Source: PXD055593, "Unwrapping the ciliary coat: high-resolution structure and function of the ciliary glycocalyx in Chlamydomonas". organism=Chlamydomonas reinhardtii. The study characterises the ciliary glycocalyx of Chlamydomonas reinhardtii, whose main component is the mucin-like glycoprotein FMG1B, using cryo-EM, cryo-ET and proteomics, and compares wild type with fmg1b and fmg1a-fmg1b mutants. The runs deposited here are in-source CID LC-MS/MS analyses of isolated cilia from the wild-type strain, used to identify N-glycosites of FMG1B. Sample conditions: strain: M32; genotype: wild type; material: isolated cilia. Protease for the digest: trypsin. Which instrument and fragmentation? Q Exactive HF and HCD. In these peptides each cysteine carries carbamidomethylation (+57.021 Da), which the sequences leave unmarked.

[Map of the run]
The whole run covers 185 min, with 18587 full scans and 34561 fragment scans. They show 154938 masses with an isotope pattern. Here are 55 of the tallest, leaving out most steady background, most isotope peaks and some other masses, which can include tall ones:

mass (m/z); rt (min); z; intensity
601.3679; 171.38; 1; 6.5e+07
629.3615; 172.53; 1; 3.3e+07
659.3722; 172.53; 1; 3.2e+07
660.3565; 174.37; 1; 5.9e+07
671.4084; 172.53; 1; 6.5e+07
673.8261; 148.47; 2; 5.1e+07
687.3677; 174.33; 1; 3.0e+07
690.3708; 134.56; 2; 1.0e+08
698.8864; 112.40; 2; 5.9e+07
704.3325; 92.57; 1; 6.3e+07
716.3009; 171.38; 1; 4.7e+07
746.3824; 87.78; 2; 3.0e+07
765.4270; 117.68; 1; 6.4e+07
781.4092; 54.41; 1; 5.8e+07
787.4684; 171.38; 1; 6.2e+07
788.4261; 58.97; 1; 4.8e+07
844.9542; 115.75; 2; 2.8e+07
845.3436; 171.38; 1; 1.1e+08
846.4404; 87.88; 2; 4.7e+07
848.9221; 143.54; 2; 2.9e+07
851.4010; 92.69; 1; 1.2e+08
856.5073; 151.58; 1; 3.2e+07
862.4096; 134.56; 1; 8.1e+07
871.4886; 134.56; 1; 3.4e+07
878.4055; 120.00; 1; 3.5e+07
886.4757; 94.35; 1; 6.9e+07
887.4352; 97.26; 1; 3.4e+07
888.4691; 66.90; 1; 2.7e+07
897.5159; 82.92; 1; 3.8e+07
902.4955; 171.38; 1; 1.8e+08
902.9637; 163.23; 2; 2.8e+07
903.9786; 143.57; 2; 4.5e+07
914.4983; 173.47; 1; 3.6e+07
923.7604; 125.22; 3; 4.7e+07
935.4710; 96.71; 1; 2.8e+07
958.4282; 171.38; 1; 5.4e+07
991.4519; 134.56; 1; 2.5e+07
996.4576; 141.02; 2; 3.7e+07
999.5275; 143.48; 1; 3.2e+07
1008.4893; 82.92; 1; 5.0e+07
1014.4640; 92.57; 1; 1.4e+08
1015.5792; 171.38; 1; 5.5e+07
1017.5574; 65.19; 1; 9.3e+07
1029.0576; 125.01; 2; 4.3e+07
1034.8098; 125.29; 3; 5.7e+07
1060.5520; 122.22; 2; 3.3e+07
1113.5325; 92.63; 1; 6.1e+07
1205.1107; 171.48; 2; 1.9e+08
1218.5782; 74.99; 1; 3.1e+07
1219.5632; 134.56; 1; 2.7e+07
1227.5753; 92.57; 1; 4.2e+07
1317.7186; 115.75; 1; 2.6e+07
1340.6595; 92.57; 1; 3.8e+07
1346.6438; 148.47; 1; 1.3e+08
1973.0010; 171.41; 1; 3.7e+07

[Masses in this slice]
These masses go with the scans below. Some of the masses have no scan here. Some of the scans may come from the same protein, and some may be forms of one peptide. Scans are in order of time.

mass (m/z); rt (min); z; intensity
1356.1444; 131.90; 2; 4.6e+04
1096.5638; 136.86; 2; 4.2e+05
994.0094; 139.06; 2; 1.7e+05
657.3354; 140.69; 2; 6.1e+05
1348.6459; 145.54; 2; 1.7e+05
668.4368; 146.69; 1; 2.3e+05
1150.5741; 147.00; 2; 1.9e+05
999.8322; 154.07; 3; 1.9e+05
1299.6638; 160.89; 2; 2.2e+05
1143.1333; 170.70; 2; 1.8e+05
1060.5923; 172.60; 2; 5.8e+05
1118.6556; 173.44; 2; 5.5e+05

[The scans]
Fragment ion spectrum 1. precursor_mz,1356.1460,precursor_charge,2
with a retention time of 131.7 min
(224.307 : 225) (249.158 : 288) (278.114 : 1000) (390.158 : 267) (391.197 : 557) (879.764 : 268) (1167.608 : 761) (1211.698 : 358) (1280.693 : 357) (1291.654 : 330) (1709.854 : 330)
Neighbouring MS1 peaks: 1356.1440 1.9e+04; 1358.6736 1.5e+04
Fragment annotation:
* 1167.608 = y10
* 1280.693 = y11
* 278.114 = b2
* 391.197 = b3
Peptide candidates: {"YNLYVDSM[Oxidation]PTDDIPPLTNEQVNR via the M+1 peak": "60%"}

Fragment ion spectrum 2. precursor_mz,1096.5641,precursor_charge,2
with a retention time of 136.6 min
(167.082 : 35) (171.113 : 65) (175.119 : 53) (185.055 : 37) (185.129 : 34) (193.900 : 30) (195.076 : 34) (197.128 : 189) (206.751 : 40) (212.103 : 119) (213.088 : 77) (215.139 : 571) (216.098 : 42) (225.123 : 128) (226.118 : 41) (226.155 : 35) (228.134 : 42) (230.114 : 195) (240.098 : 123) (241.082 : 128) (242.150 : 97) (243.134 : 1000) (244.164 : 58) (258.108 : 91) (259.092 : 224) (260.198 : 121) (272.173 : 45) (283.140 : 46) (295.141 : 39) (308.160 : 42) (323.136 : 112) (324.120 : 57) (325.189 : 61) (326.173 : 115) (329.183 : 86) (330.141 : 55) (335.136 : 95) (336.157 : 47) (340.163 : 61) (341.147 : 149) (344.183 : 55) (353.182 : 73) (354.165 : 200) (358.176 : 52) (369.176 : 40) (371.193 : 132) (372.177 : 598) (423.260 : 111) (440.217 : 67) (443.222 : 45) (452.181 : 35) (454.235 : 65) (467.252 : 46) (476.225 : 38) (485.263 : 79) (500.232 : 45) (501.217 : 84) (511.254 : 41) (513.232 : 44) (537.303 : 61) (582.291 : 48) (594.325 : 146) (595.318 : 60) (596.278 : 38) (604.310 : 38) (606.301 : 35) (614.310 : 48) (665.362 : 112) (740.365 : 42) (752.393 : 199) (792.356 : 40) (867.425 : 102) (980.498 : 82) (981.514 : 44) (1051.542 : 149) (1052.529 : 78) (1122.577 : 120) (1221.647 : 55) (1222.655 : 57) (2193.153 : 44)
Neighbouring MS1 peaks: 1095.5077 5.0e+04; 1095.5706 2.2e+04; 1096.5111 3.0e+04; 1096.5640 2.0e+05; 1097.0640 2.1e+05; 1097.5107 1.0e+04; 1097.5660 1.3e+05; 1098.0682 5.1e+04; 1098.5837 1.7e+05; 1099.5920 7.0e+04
Fragment annotation:
* 260.198 = y2
* 423.260 = y3
* 537.303 = y4
* 594.325 = y5
* 665.362 = y6
* 752.393 = y7
* 867.425 = y8
* 980.498 = y9
* 1051.542 = y10
* 1122.577 = y11
* 1221.647 = y12
* 243.134 = b2
* 372.177 = b3
* 485.263 = b4
* 225.123 = b2-H2O
* 354.165 = b3-H2O
* 467.252 = b4-H2O
* 1052.529 = b9-H2O
* 215.139 = a2
* 344.183 = a3
* 171.113 = int VA
* 185.129 = int AL
* 212.103 = int QT-H2O
* 216.098 = int SAG
* 228.134 = int QV
* 230.114 = int QT
* 240.098 = int EQ-H2O
* 241.082 = int EE-H2O
* 242.150 = int VAA
* 258.108 = int EQ
* 259.092 = int EE
* 329.183 = int TQV
* 330.141 = int SAGN
* 335.136 = int GNY
* 353.182 = int LEQ-H2O
* 371.193 = int LEQ
* 500.232 = int ELEQ
* 501.217 = int EELE
* 1222.655 = y12 13C
Peptide candidates: {"LEELEQTQVAALDSAGNYLK": "98%"}

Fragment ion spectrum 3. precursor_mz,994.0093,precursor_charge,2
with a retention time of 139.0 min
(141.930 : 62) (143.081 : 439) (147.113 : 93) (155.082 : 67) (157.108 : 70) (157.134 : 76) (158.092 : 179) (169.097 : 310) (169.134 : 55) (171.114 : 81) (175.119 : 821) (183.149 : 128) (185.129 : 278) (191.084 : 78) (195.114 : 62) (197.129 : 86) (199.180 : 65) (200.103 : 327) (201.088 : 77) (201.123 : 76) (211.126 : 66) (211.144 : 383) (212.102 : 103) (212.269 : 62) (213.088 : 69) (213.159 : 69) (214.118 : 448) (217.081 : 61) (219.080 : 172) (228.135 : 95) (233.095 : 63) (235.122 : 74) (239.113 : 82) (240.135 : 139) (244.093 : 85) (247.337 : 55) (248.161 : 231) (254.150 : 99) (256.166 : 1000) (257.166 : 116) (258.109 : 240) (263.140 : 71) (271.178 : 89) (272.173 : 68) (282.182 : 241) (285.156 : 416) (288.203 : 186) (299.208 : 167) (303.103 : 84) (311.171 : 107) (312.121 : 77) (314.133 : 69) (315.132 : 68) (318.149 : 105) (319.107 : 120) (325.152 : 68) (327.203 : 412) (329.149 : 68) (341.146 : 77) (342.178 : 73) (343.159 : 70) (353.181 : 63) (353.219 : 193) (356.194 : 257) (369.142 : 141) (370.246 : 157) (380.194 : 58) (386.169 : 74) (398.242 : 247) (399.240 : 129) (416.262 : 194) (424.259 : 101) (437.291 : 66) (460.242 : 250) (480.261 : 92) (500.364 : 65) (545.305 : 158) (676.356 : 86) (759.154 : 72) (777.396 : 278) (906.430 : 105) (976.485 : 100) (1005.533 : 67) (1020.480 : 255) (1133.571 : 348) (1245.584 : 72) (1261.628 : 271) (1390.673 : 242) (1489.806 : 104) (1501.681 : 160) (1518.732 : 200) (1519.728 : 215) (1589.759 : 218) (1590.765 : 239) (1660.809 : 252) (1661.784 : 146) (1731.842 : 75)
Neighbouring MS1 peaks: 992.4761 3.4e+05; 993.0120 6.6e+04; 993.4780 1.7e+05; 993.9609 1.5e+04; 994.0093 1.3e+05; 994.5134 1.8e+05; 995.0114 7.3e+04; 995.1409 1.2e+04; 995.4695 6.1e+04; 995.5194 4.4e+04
Fragment annotation:
* 175.119 = y1
* 288.203 = y2
* 416.262 = y3
* 545.305 = y4
* 676.356 = y5
* 777.396 = y6
* 906.430 = y7
* 1020.480 = y8
* 1133.571 = y9
* 1261.628 = y10
* 1390.673 = y11
* 1518.732 = y12
* 1589.759 = y13
* 1660.809 = y14
* 1731.842 = y15
* 143.081 = b2
* 256.166 = b3
* 327.203 = b4
* 398.242 = b5
* 157.108 = y1-H2O
* 158.092 = y1-NH3
* 271.178 = y2-NH3
* 399.240 = y3-NH3
* 1501.681 = y12-NH3
* 299.208 = a4
* 370.246 = a5
* 157.134 = int AL-CO
* 185.129 = int AL
* 200.103 = int AQ
* 214.118 = int AAA
* 228.135 = int LN
* 233.095 = int TM
* 244.093 = int NE
* 258.109 = int QE
* 329.149 = int AQE
* 342.178 = int AAAQ
* 356.194 = int QLN
* 386.169 = int QEQ
* 1519.728 = y12 13C
* 1590.765 = y13 13C
Peptide candidates: {"AALAAAQEQLNETMEQLR": "99%"}

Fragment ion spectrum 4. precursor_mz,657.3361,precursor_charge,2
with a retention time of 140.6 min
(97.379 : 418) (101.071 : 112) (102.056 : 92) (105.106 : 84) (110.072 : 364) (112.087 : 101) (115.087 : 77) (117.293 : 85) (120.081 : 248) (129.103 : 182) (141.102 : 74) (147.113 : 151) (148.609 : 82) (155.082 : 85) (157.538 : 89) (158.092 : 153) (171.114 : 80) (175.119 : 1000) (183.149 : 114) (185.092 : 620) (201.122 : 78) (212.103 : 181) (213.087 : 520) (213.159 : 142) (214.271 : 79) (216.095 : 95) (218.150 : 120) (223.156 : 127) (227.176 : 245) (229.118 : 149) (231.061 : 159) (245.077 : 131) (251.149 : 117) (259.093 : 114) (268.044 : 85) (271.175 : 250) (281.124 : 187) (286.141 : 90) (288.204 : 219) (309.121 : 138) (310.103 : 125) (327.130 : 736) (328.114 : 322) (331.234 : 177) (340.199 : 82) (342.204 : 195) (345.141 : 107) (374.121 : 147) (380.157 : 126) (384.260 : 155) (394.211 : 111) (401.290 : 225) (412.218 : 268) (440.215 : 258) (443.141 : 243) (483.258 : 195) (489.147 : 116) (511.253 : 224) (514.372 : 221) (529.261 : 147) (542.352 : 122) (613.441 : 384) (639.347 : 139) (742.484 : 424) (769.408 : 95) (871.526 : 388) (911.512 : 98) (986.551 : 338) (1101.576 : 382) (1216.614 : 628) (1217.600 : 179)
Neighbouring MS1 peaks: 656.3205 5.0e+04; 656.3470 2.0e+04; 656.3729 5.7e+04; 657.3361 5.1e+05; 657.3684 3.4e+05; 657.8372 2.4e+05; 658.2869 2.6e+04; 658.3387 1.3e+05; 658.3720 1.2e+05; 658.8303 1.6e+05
Fragment annotation:
* 175.119 = y1
* 288.204 = y2
* 401.290 = y3
* 514.372 = y4
* 613.441 = y5
* 742.484 = y6
* 871.526 = y7
* 986.551 = y8
* 1101.576 = y9
* 1216.614 = y10
* 213.087 = b2
* 328.114 = b3
* 443.141 = b4
* 158.092 = y1-NH3
* 271.175 = y2-NH3
* 384.260 = y3-NH3
* 310.103 = b3-H2O
* 185.092 = a2
* 201.122 = int EV-CO
* 213.159 = int VL
* 227.176 = int LL
* 229.118 = int EV
* 231.061 = int DD
* 245.077 = int DE
* 259.093 = int EE
* 342.204 = int EVL
* 374.121 = int DEE
* 489.147 = int DDEE
* 102.056 = imm. E
* 112.087 = imm. R-NH3
Peptide candidates: {"PDDDEEVLLLR": "99%"}

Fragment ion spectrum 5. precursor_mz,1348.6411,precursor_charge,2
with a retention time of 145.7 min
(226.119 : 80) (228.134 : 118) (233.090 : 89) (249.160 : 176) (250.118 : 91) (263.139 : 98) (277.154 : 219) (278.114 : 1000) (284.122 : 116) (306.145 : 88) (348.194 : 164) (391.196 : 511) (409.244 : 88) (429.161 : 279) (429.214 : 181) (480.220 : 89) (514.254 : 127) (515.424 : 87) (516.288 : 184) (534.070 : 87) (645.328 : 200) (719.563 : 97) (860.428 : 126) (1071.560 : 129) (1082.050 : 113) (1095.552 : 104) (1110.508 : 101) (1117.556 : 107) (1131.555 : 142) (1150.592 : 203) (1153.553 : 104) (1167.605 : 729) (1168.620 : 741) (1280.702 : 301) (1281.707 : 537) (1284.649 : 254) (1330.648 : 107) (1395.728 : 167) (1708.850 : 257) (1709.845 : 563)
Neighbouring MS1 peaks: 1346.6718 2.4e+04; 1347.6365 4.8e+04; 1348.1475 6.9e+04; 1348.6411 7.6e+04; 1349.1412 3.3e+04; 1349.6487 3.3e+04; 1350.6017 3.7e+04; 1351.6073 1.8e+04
Fragment annotation:
* 516.288 = y4
* 645.328 = y5
* 860.428 = y7
* 1167.605 = y10
* 1280.702 = y11
* 1395.728 = y12
* 1708.850 = y15
* 278.114 = b2
* 391.196 = b3
* 1150.592 = y10-NH3
* 250.118 = a2
* 228.134 = int NL
* 249.160 = int LY-CO
* 263.139 = int YV
* 277.154 = int LY
* 409.244 = int PPLT
* 429.161 = int PTDD
* 1281.707 = y11 13C
* 1709.845 = y15 13C
Peptide candidates: {"YNLYVDSMPTDDIPPLTNEQVNR via the M+2 peak": "90%"}

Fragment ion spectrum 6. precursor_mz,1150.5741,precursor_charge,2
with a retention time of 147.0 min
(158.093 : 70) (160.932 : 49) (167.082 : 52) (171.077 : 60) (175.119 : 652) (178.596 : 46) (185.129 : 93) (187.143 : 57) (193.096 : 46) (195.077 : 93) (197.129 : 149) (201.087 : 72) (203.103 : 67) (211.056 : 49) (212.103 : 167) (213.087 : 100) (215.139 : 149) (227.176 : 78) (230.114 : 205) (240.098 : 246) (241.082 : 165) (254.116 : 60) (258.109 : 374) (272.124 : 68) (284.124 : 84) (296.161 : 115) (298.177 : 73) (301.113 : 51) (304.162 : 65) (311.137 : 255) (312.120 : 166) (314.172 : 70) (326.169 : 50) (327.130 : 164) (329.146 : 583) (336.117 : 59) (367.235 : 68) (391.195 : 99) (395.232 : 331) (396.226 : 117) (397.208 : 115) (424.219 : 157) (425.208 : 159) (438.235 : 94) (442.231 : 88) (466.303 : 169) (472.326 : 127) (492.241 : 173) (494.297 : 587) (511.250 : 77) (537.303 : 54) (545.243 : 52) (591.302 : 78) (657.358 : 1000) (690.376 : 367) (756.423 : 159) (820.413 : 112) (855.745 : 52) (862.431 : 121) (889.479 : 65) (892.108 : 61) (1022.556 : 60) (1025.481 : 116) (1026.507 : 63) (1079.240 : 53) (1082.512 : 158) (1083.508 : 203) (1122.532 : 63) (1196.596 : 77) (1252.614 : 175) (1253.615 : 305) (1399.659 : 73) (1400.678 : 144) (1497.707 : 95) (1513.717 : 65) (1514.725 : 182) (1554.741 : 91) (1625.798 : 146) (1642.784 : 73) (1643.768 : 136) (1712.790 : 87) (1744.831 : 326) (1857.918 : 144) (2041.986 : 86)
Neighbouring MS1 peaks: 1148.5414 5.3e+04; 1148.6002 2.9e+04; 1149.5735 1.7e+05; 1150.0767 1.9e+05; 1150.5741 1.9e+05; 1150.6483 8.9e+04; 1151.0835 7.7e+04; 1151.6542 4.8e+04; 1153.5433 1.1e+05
Fragment annotation:
* 175.119 = y1
* 304.162 = y2
* 391.195 = y3
* 492.241 = y4
* 591.302 = y5
* 690.376 = y6
* 862.431 = y8
* 1025.481 = y9
* 1082.512 = y10
* 1252.614 = y12
* 1399.659 = y13
* 1514.725 = y14
* 1643.768 = y15
* 1744.831 = y16
* 1857.918 = y17
* 2041.986 = y19
* 258.109 = b2
* 329.146 = b3
* 442.231 = b4
* 158.093 = y1-NH3
* 1497.707 = y14-NH3
* 240.098 = b2-H2O
* 241.082 = b2-NH3
* 311.137 = b3-H2O
* 312.120 = b3-NH3
* 424.219 = b4-H2O
* 425.208 = b4-NH3
* 537.303 = b5-H2O
* 230.114 = a2
* 185.129 = int AL
* 187.143 = int LT-CO
* 197.129 = int LT-H2O
* 201.087 = int EA
* 215.139 = int LT
* 227.176 = int LL
* 272.124 = int GDV
* 296.161 = int EAL-H2O
* 314.172 = int EAL
* 336.117 = int YGD
* 1083.508 = y10 13C
* 1253.615 = y12 13C
Peptide candidates: {"QEALLTEN[Deamidated]FGLGYGDVVTSER via the M+1 peak": "75%", "QEALLTENFGLGYGDVVTSER via the M+2 peak": "10%"}

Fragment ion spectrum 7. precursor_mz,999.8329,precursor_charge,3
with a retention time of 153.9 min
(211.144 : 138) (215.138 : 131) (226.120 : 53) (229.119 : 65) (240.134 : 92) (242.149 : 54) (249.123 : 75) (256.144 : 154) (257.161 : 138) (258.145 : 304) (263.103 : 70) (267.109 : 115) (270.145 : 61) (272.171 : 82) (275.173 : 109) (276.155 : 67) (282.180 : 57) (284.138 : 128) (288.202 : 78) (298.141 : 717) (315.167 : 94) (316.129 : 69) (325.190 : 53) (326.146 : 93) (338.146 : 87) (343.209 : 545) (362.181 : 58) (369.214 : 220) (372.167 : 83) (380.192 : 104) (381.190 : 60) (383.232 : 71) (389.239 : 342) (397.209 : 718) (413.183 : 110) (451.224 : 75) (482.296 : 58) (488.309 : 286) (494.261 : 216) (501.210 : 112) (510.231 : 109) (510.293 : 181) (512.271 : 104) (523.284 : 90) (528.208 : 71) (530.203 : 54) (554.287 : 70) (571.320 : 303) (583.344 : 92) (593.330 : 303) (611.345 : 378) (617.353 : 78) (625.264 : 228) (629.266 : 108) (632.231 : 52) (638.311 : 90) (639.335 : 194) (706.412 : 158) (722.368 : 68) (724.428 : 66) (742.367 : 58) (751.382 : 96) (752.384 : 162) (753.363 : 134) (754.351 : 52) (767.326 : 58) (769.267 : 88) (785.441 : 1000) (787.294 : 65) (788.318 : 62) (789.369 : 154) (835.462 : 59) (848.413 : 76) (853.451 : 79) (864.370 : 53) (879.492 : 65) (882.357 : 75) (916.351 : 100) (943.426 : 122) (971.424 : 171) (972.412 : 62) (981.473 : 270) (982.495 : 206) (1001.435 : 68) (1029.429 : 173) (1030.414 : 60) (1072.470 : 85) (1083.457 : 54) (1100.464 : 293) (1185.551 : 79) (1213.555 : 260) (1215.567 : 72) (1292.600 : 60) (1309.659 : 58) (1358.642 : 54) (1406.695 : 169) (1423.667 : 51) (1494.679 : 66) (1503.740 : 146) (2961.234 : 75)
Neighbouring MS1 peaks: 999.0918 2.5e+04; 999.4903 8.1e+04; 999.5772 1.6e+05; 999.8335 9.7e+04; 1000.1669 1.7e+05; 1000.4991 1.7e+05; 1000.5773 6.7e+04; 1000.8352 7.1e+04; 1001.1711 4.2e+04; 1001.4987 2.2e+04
Fragment annotation:
* 275.173 = y2
* 523.284 = y4
* 638.311 = y5
* 879.492 = y7
* 1309.659 = y10
* 1406.695 = y11
* 1503.740 = y12
* 752.384 = y12^2+
* 971.424 = b9
* 1100.464 = b10
* 1213.555 = b11
* 1423.667 = b13
* 257.161 = y2-H2O
* 258.145 = y2-NH3
* 1083.457 = b10-NH3
* 1292.600 = b12-H2O
* 943.426 = a9
* 1072.470 = a10
* 1185.551 = a11
Peptide candidates: {"AIFDSNDAHELPLAPPWEDKLDTFQK": "90%"}

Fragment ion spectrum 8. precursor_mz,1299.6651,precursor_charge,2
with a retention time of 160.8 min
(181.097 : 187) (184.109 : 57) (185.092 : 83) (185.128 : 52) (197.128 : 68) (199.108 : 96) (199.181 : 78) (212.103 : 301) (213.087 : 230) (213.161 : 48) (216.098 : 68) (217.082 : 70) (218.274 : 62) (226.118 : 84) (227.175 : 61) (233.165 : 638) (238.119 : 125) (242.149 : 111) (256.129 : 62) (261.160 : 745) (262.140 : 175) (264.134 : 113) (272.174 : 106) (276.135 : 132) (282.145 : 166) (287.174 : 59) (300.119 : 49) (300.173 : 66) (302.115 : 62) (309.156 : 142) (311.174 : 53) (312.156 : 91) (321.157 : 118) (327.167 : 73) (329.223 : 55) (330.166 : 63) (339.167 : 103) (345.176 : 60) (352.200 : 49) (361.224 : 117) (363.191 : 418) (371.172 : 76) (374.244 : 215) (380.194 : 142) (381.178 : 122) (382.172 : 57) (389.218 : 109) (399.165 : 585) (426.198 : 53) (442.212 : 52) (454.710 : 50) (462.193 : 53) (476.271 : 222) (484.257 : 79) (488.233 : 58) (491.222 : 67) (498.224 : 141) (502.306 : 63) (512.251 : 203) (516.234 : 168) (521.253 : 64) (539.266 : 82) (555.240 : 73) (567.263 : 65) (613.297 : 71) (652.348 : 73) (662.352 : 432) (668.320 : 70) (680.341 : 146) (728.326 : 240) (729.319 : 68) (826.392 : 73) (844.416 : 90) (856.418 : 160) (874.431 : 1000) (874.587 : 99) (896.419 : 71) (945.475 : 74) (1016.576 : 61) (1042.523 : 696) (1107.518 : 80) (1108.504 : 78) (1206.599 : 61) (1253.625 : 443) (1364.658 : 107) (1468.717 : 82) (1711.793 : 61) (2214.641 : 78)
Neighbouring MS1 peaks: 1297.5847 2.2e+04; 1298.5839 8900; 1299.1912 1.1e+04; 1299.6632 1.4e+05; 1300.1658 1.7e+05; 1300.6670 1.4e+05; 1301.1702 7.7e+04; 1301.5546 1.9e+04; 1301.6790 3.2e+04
Fragment annotation:
* 262.140 = y2
* 363.191 = y3
* 476.271 = y4
* 662.352 = y5
* 874.431 = y7
* 945.475 = y8
* 1042.523 = y9
* 1253.625 = y11
* 1468.717 = y13
* 261.160 = b2
* 374.244 = b3
* 502.306 = b5
* 345.176 = y3-H2O
* 856.418 = y7-H2O
* 1364.658 = y12-NH3
* 233.165 = a2
* 181.097 = int PT-H2O
* 184.109 = int PN-CO
* 185.092 = int PD-CO
* 185.128 = int LA
* 199.108 = int PT
* 199.181 = int LL-CO
* 212.103 = int PN
* 213.087 = int PD
* 216.098 = int SQ
* 217.082 = int SE
* 226.118 = int QP
* 227.175 = int LL
* 238.119 = int GPT-H2O
* 242.149 = int LAG
* 256.129 = int GPT
* 272.174 = int WL-CO
* 300.173 = int WL
* 302.115 = int DW
* 309.156 = int PNP
* 312.156 = int SEL-H2O
* 327.167 = int AGPT
* 330.166 = int SEL
* 380.194 = int PNPA
* 381.178 = int PAPD
* 399.165 = int PDW
* 512.251 = int PDWL
* 516.234 = int PTTSE
* 613.297 = int PDWLT
* 680.341 = int PAPDWL
* 728.326 = int PDWLTD
Peptide candidates: {"FLLAGPTTSELSQPNPAPDWLTDK": "99%"}

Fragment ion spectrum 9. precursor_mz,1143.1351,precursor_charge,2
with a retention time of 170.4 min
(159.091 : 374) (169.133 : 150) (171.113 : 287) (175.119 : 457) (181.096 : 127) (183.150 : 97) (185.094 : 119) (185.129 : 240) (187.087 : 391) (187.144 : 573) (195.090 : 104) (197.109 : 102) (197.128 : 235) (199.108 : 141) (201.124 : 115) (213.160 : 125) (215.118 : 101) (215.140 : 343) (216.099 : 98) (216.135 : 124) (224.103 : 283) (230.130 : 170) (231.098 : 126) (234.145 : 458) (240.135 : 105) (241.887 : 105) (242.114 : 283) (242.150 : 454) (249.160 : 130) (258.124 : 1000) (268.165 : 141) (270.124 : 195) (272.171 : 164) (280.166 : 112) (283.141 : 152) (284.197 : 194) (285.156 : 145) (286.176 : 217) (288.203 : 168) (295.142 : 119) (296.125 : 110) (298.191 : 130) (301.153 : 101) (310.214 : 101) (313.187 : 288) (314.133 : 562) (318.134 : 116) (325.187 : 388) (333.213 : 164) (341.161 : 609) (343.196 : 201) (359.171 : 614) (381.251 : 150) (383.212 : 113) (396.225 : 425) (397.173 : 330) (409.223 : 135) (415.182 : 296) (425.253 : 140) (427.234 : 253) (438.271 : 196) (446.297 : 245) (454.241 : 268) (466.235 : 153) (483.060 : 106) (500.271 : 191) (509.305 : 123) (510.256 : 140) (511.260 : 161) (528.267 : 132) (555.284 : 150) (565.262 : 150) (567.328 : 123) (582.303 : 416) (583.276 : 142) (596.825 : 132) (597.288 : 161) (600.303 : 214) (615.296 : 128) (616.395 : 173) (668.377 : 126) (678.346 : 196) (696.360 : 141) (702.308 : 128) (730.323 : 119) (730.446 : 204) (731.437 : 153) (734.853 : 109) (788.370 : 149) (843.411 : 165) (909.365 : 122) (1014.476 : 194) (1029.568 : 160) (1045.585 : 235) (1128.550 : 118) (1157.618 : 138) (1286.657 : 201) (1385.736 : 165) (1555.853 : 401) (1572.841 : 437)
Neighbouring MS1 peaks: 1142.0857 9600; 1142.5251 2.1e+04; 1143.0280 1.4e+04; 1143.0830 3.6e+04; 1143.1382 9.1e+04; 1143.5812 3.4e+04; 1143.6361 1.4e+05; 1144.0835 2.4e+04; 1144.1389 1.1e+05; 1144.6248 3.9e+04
Fragment annotation:
* 234.145 = y2
* 333.213 = y3
* 446.297 = y4
* 616.395 = y6
* 730.446 = y7
* 1045.585 = y10
* 1572.841 = y15
* 258.124 = b2
* 359.171 = b3
* 216.135 = y2-H2O
* 341.161 = b3-H2O
* 454.241 = b4-H2O
* 582.303 = b6-H2O
* 230.130 = a2
* 242.150 = int IAG
* 268.165 = int GLP
* 284.197 = int GII
* 285.156 = int NGI
* 286.176 = int TIA
* 296.125 = int PTD-H2O
* 314.133 = int PTD
* 343.196 = int TIAG
* 415.182 = int PTDT
* 528.267 = int PTDTL
* 615.296 = int PTDTLS
* 159.091 = imm. W
Peptide candidates: {"AWTIAGLPTDTLSVENGIIVSK": "90%"}

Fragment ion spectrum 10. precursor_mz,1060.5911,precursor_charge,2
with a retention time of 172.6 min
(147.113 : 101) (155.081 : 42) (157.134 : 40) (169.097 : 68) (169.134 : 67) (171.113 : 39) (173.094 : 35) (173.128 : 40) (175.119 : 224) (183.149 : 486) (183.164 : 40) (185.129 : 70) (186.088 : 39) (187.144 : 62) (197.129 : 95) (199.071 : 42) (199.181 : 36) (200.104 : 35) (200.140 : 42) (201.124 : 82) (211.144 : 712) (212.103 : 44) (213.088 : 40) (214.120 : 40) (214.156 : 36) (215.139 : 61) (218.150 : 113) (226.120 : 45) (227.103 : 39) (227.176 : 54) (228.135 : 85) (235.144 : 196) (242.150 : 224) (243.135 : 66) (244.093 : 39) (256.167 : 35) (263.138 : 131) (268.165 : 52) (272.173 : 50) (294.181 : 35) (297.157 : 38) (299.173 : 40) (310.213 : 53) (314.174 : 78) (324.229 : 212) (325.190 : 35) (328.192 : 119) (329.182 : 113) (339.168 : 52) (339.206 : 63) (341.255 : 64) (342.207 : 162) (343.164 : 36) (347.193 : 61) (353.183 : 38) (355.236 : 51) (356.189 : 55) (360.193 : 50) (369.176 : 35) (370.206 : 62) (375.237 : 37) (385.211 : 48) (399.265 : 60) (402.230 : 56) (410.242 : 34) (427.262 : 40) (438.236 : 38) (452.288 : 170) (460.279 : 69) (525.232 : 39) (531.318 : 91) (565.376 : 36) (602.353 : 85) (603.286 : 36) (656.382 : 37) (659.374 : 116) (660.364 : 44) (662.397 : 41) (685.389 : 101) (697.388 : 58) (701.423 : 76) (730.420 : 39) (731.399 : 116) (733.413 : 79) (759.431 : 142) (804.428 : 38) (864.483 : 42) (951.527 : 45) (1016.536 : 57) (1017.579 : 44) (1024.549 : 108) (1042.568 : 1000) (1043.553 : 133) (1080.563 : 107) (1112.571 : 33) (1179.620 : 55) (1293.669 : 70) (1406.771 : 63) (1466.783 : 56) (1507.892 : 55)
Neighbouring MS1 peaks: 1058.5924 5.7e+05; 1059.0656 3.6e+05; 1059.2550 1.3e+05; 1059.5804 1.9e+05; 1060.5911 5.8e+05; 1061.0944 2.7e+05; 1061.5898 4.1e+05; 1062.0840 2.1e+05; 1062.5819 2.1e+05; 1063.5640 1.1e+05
Fragment annotation:
* 147.113 = y1
* 218.150 = y2
* 347.193 = y3
* 460.279 = y4
* 531.318 = y5
* 602.353 = y6
* 701.423 = y7
* 864.483 = y8
* 951.527 = y9
* 1080.563 = y10
* 1179.620 = y11
* 1293.669 = y12
* 1406.771 = y13
* 263.138 = b2
* 360.193 = b3
* 200.140 = y2-H2O
* 201.124 = y2-NH3
* 329.182 = y3-H2O
* 697.388 = b6-NH3
* 235.144 = a2
Peptide candidates: {"YVPLLQLNVESYVAALEAK": "99%"}

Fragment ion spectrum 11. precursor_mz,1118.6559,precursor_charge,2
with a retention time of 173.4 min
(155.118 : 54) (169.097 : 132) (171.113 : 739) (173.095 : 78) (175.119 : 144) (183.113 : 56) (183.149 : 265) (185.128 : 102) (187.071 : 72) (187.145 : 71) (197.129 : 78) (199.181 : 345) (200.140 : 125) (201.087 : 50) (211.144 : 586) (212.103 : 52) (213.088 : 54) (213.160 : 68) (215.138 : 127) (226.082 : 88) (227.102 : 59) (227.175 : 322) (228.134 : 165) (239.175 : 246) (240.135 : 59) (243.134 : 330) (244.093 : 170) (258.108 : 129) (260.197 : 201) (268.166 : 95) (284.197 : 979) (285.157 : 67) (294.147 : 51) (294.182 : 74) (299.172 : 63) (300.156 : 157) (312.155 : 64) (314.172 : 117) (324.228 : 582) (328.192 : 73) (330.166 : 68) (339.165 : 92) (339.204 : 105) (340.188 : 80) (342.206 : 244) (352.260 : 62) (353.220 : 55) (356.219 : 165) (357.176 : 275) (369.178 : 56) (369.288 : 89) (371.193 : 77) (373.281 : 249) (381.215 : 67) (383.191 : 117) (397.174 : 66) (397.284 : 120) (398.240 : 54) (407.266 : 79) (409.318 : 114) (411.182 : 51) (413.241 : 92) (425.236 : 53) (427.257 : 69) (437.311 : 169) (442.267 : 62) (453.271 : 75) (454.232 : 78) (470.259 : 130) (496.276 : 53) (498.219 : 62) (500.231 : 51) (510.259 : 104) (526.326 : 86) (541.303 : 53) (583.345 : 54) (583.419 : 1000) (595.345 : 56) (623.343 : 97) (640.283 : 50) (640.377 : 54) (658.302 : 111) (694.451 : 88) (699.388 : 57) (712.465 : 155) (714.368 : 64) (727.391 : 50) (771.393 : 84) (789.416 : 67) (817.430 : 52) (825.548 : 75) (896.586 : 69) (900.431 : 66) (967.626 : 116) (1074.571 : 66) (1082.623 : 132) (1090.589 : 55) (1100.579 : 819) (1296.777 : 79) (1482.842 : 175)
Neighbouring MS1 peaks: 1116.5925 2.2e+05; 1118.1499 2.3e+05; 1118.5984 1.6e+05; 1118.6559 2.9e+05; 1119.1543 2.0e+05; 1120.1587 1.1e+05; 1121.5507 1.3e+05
Fragment annotation:
* 260.197 = y2
* 373.281 = y3
* 583.419 = y5
* 712.465 = y6
* 825.548 = y7
* 896.586 = y8
* 967.626 = y9
* 1296.777 = y12
* 1482.842 = y14
* 1082.623 = y20^2+
* 171.113 = b2
* 284.197 = b3
* 397.284 = b4
* 526.326 = b5
* 640.377 = b6
* 694.451 = y6-H2O
* 623.343 = b6-NH3
* 369.288 = a4
* 258.108 = int DAA
* 285.157 = int NIG
* 300.156 = int IGE
* 312.155 = int TLD-H2O
* 314.172 = int ALE
* 324.228 = int PLL
* 330.166 = int TLD
* 339.165 = int LEN-H2O
* 340.188 = int LEP
* 356.219 = int LLE
* 357.176 = int LEN
* 371.193 = int LDAA
* 437.311 = int PLLL
* 453.271 = int LEPL
* 470.259 = int LLEN
Peptide candidates: {"AVLLENIGETLDAALEPLLLK via the M+1 peak": "98%"}

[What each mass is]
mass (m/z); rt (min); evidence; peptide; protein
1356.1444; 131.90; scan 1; YNLYVDSM[Oxidation]PTDDIPPLTNEQVNR via the M+1 peak (uncertain); Uncharacterized protein (A0A2K3DE97), if the peptide is right
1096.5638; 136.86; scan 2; LEELEQTQVAALDSAGNYLK; Uncharacterized protein (A0A2K3DE97)
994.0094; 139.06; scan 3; AALAAAQEQLNETMEQLR; Uncharacterized protein (A0A2K3DE97)
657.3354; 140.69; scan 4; PDDDEEVLLLR; Uncharacterized protein (A0A2K3DE97)
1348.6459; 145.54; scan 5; YNLYVDSMPTDDIPPLTNEQVNR via the M+2 peak; Uncharacterized protein (A0A2K3DE97)
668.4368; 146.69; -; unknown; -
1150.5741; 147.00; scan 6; QEALLTEN[Deamidated]FGLGYGDVVTSER via the M+1 peak (uncertain); Uncharacterized protein (A0A2K3DE97)
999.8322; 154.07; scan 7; AIFDSNDAHELPLAPPWEDKLDTFQK; Uncharacterized protein (A0A2K3DE97)
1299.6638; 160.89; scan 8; FLLAGPTTSELSQPNPAPDWLTDK; Uncharacterized protein (A0A2K3DE97)
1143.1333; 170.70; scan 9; AWTIAGLPTDTLSVENGIIVSK; Uncharacterized protein (A0A2K3DE97)
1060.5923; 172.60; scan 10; YVPLLQLNVESYVAALEAK; Uncharacterized protein (A0A2K3DE97)
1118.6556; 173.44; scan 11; AVLLENIGETLDAALEPLLLK via the M+1 peak; Uncharacterized protein (A0A2K3DE97)

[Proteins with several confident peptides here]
- Scans 2, 3, 4, 5, 6, 7, 8, 9, 10 and 11: 10 peptides of Uncharacterized protein (CHLRE_09g392282v5, A0A2K3DE97). These scans cover residues 244-266, 431-450, 654-672, 1677-1687, 2378-2398, 2945-2962, 3092-3113, 3163-3183, 3434-3457 and 3487-3512 of its 4165 residues. Scan 1 may belong here too.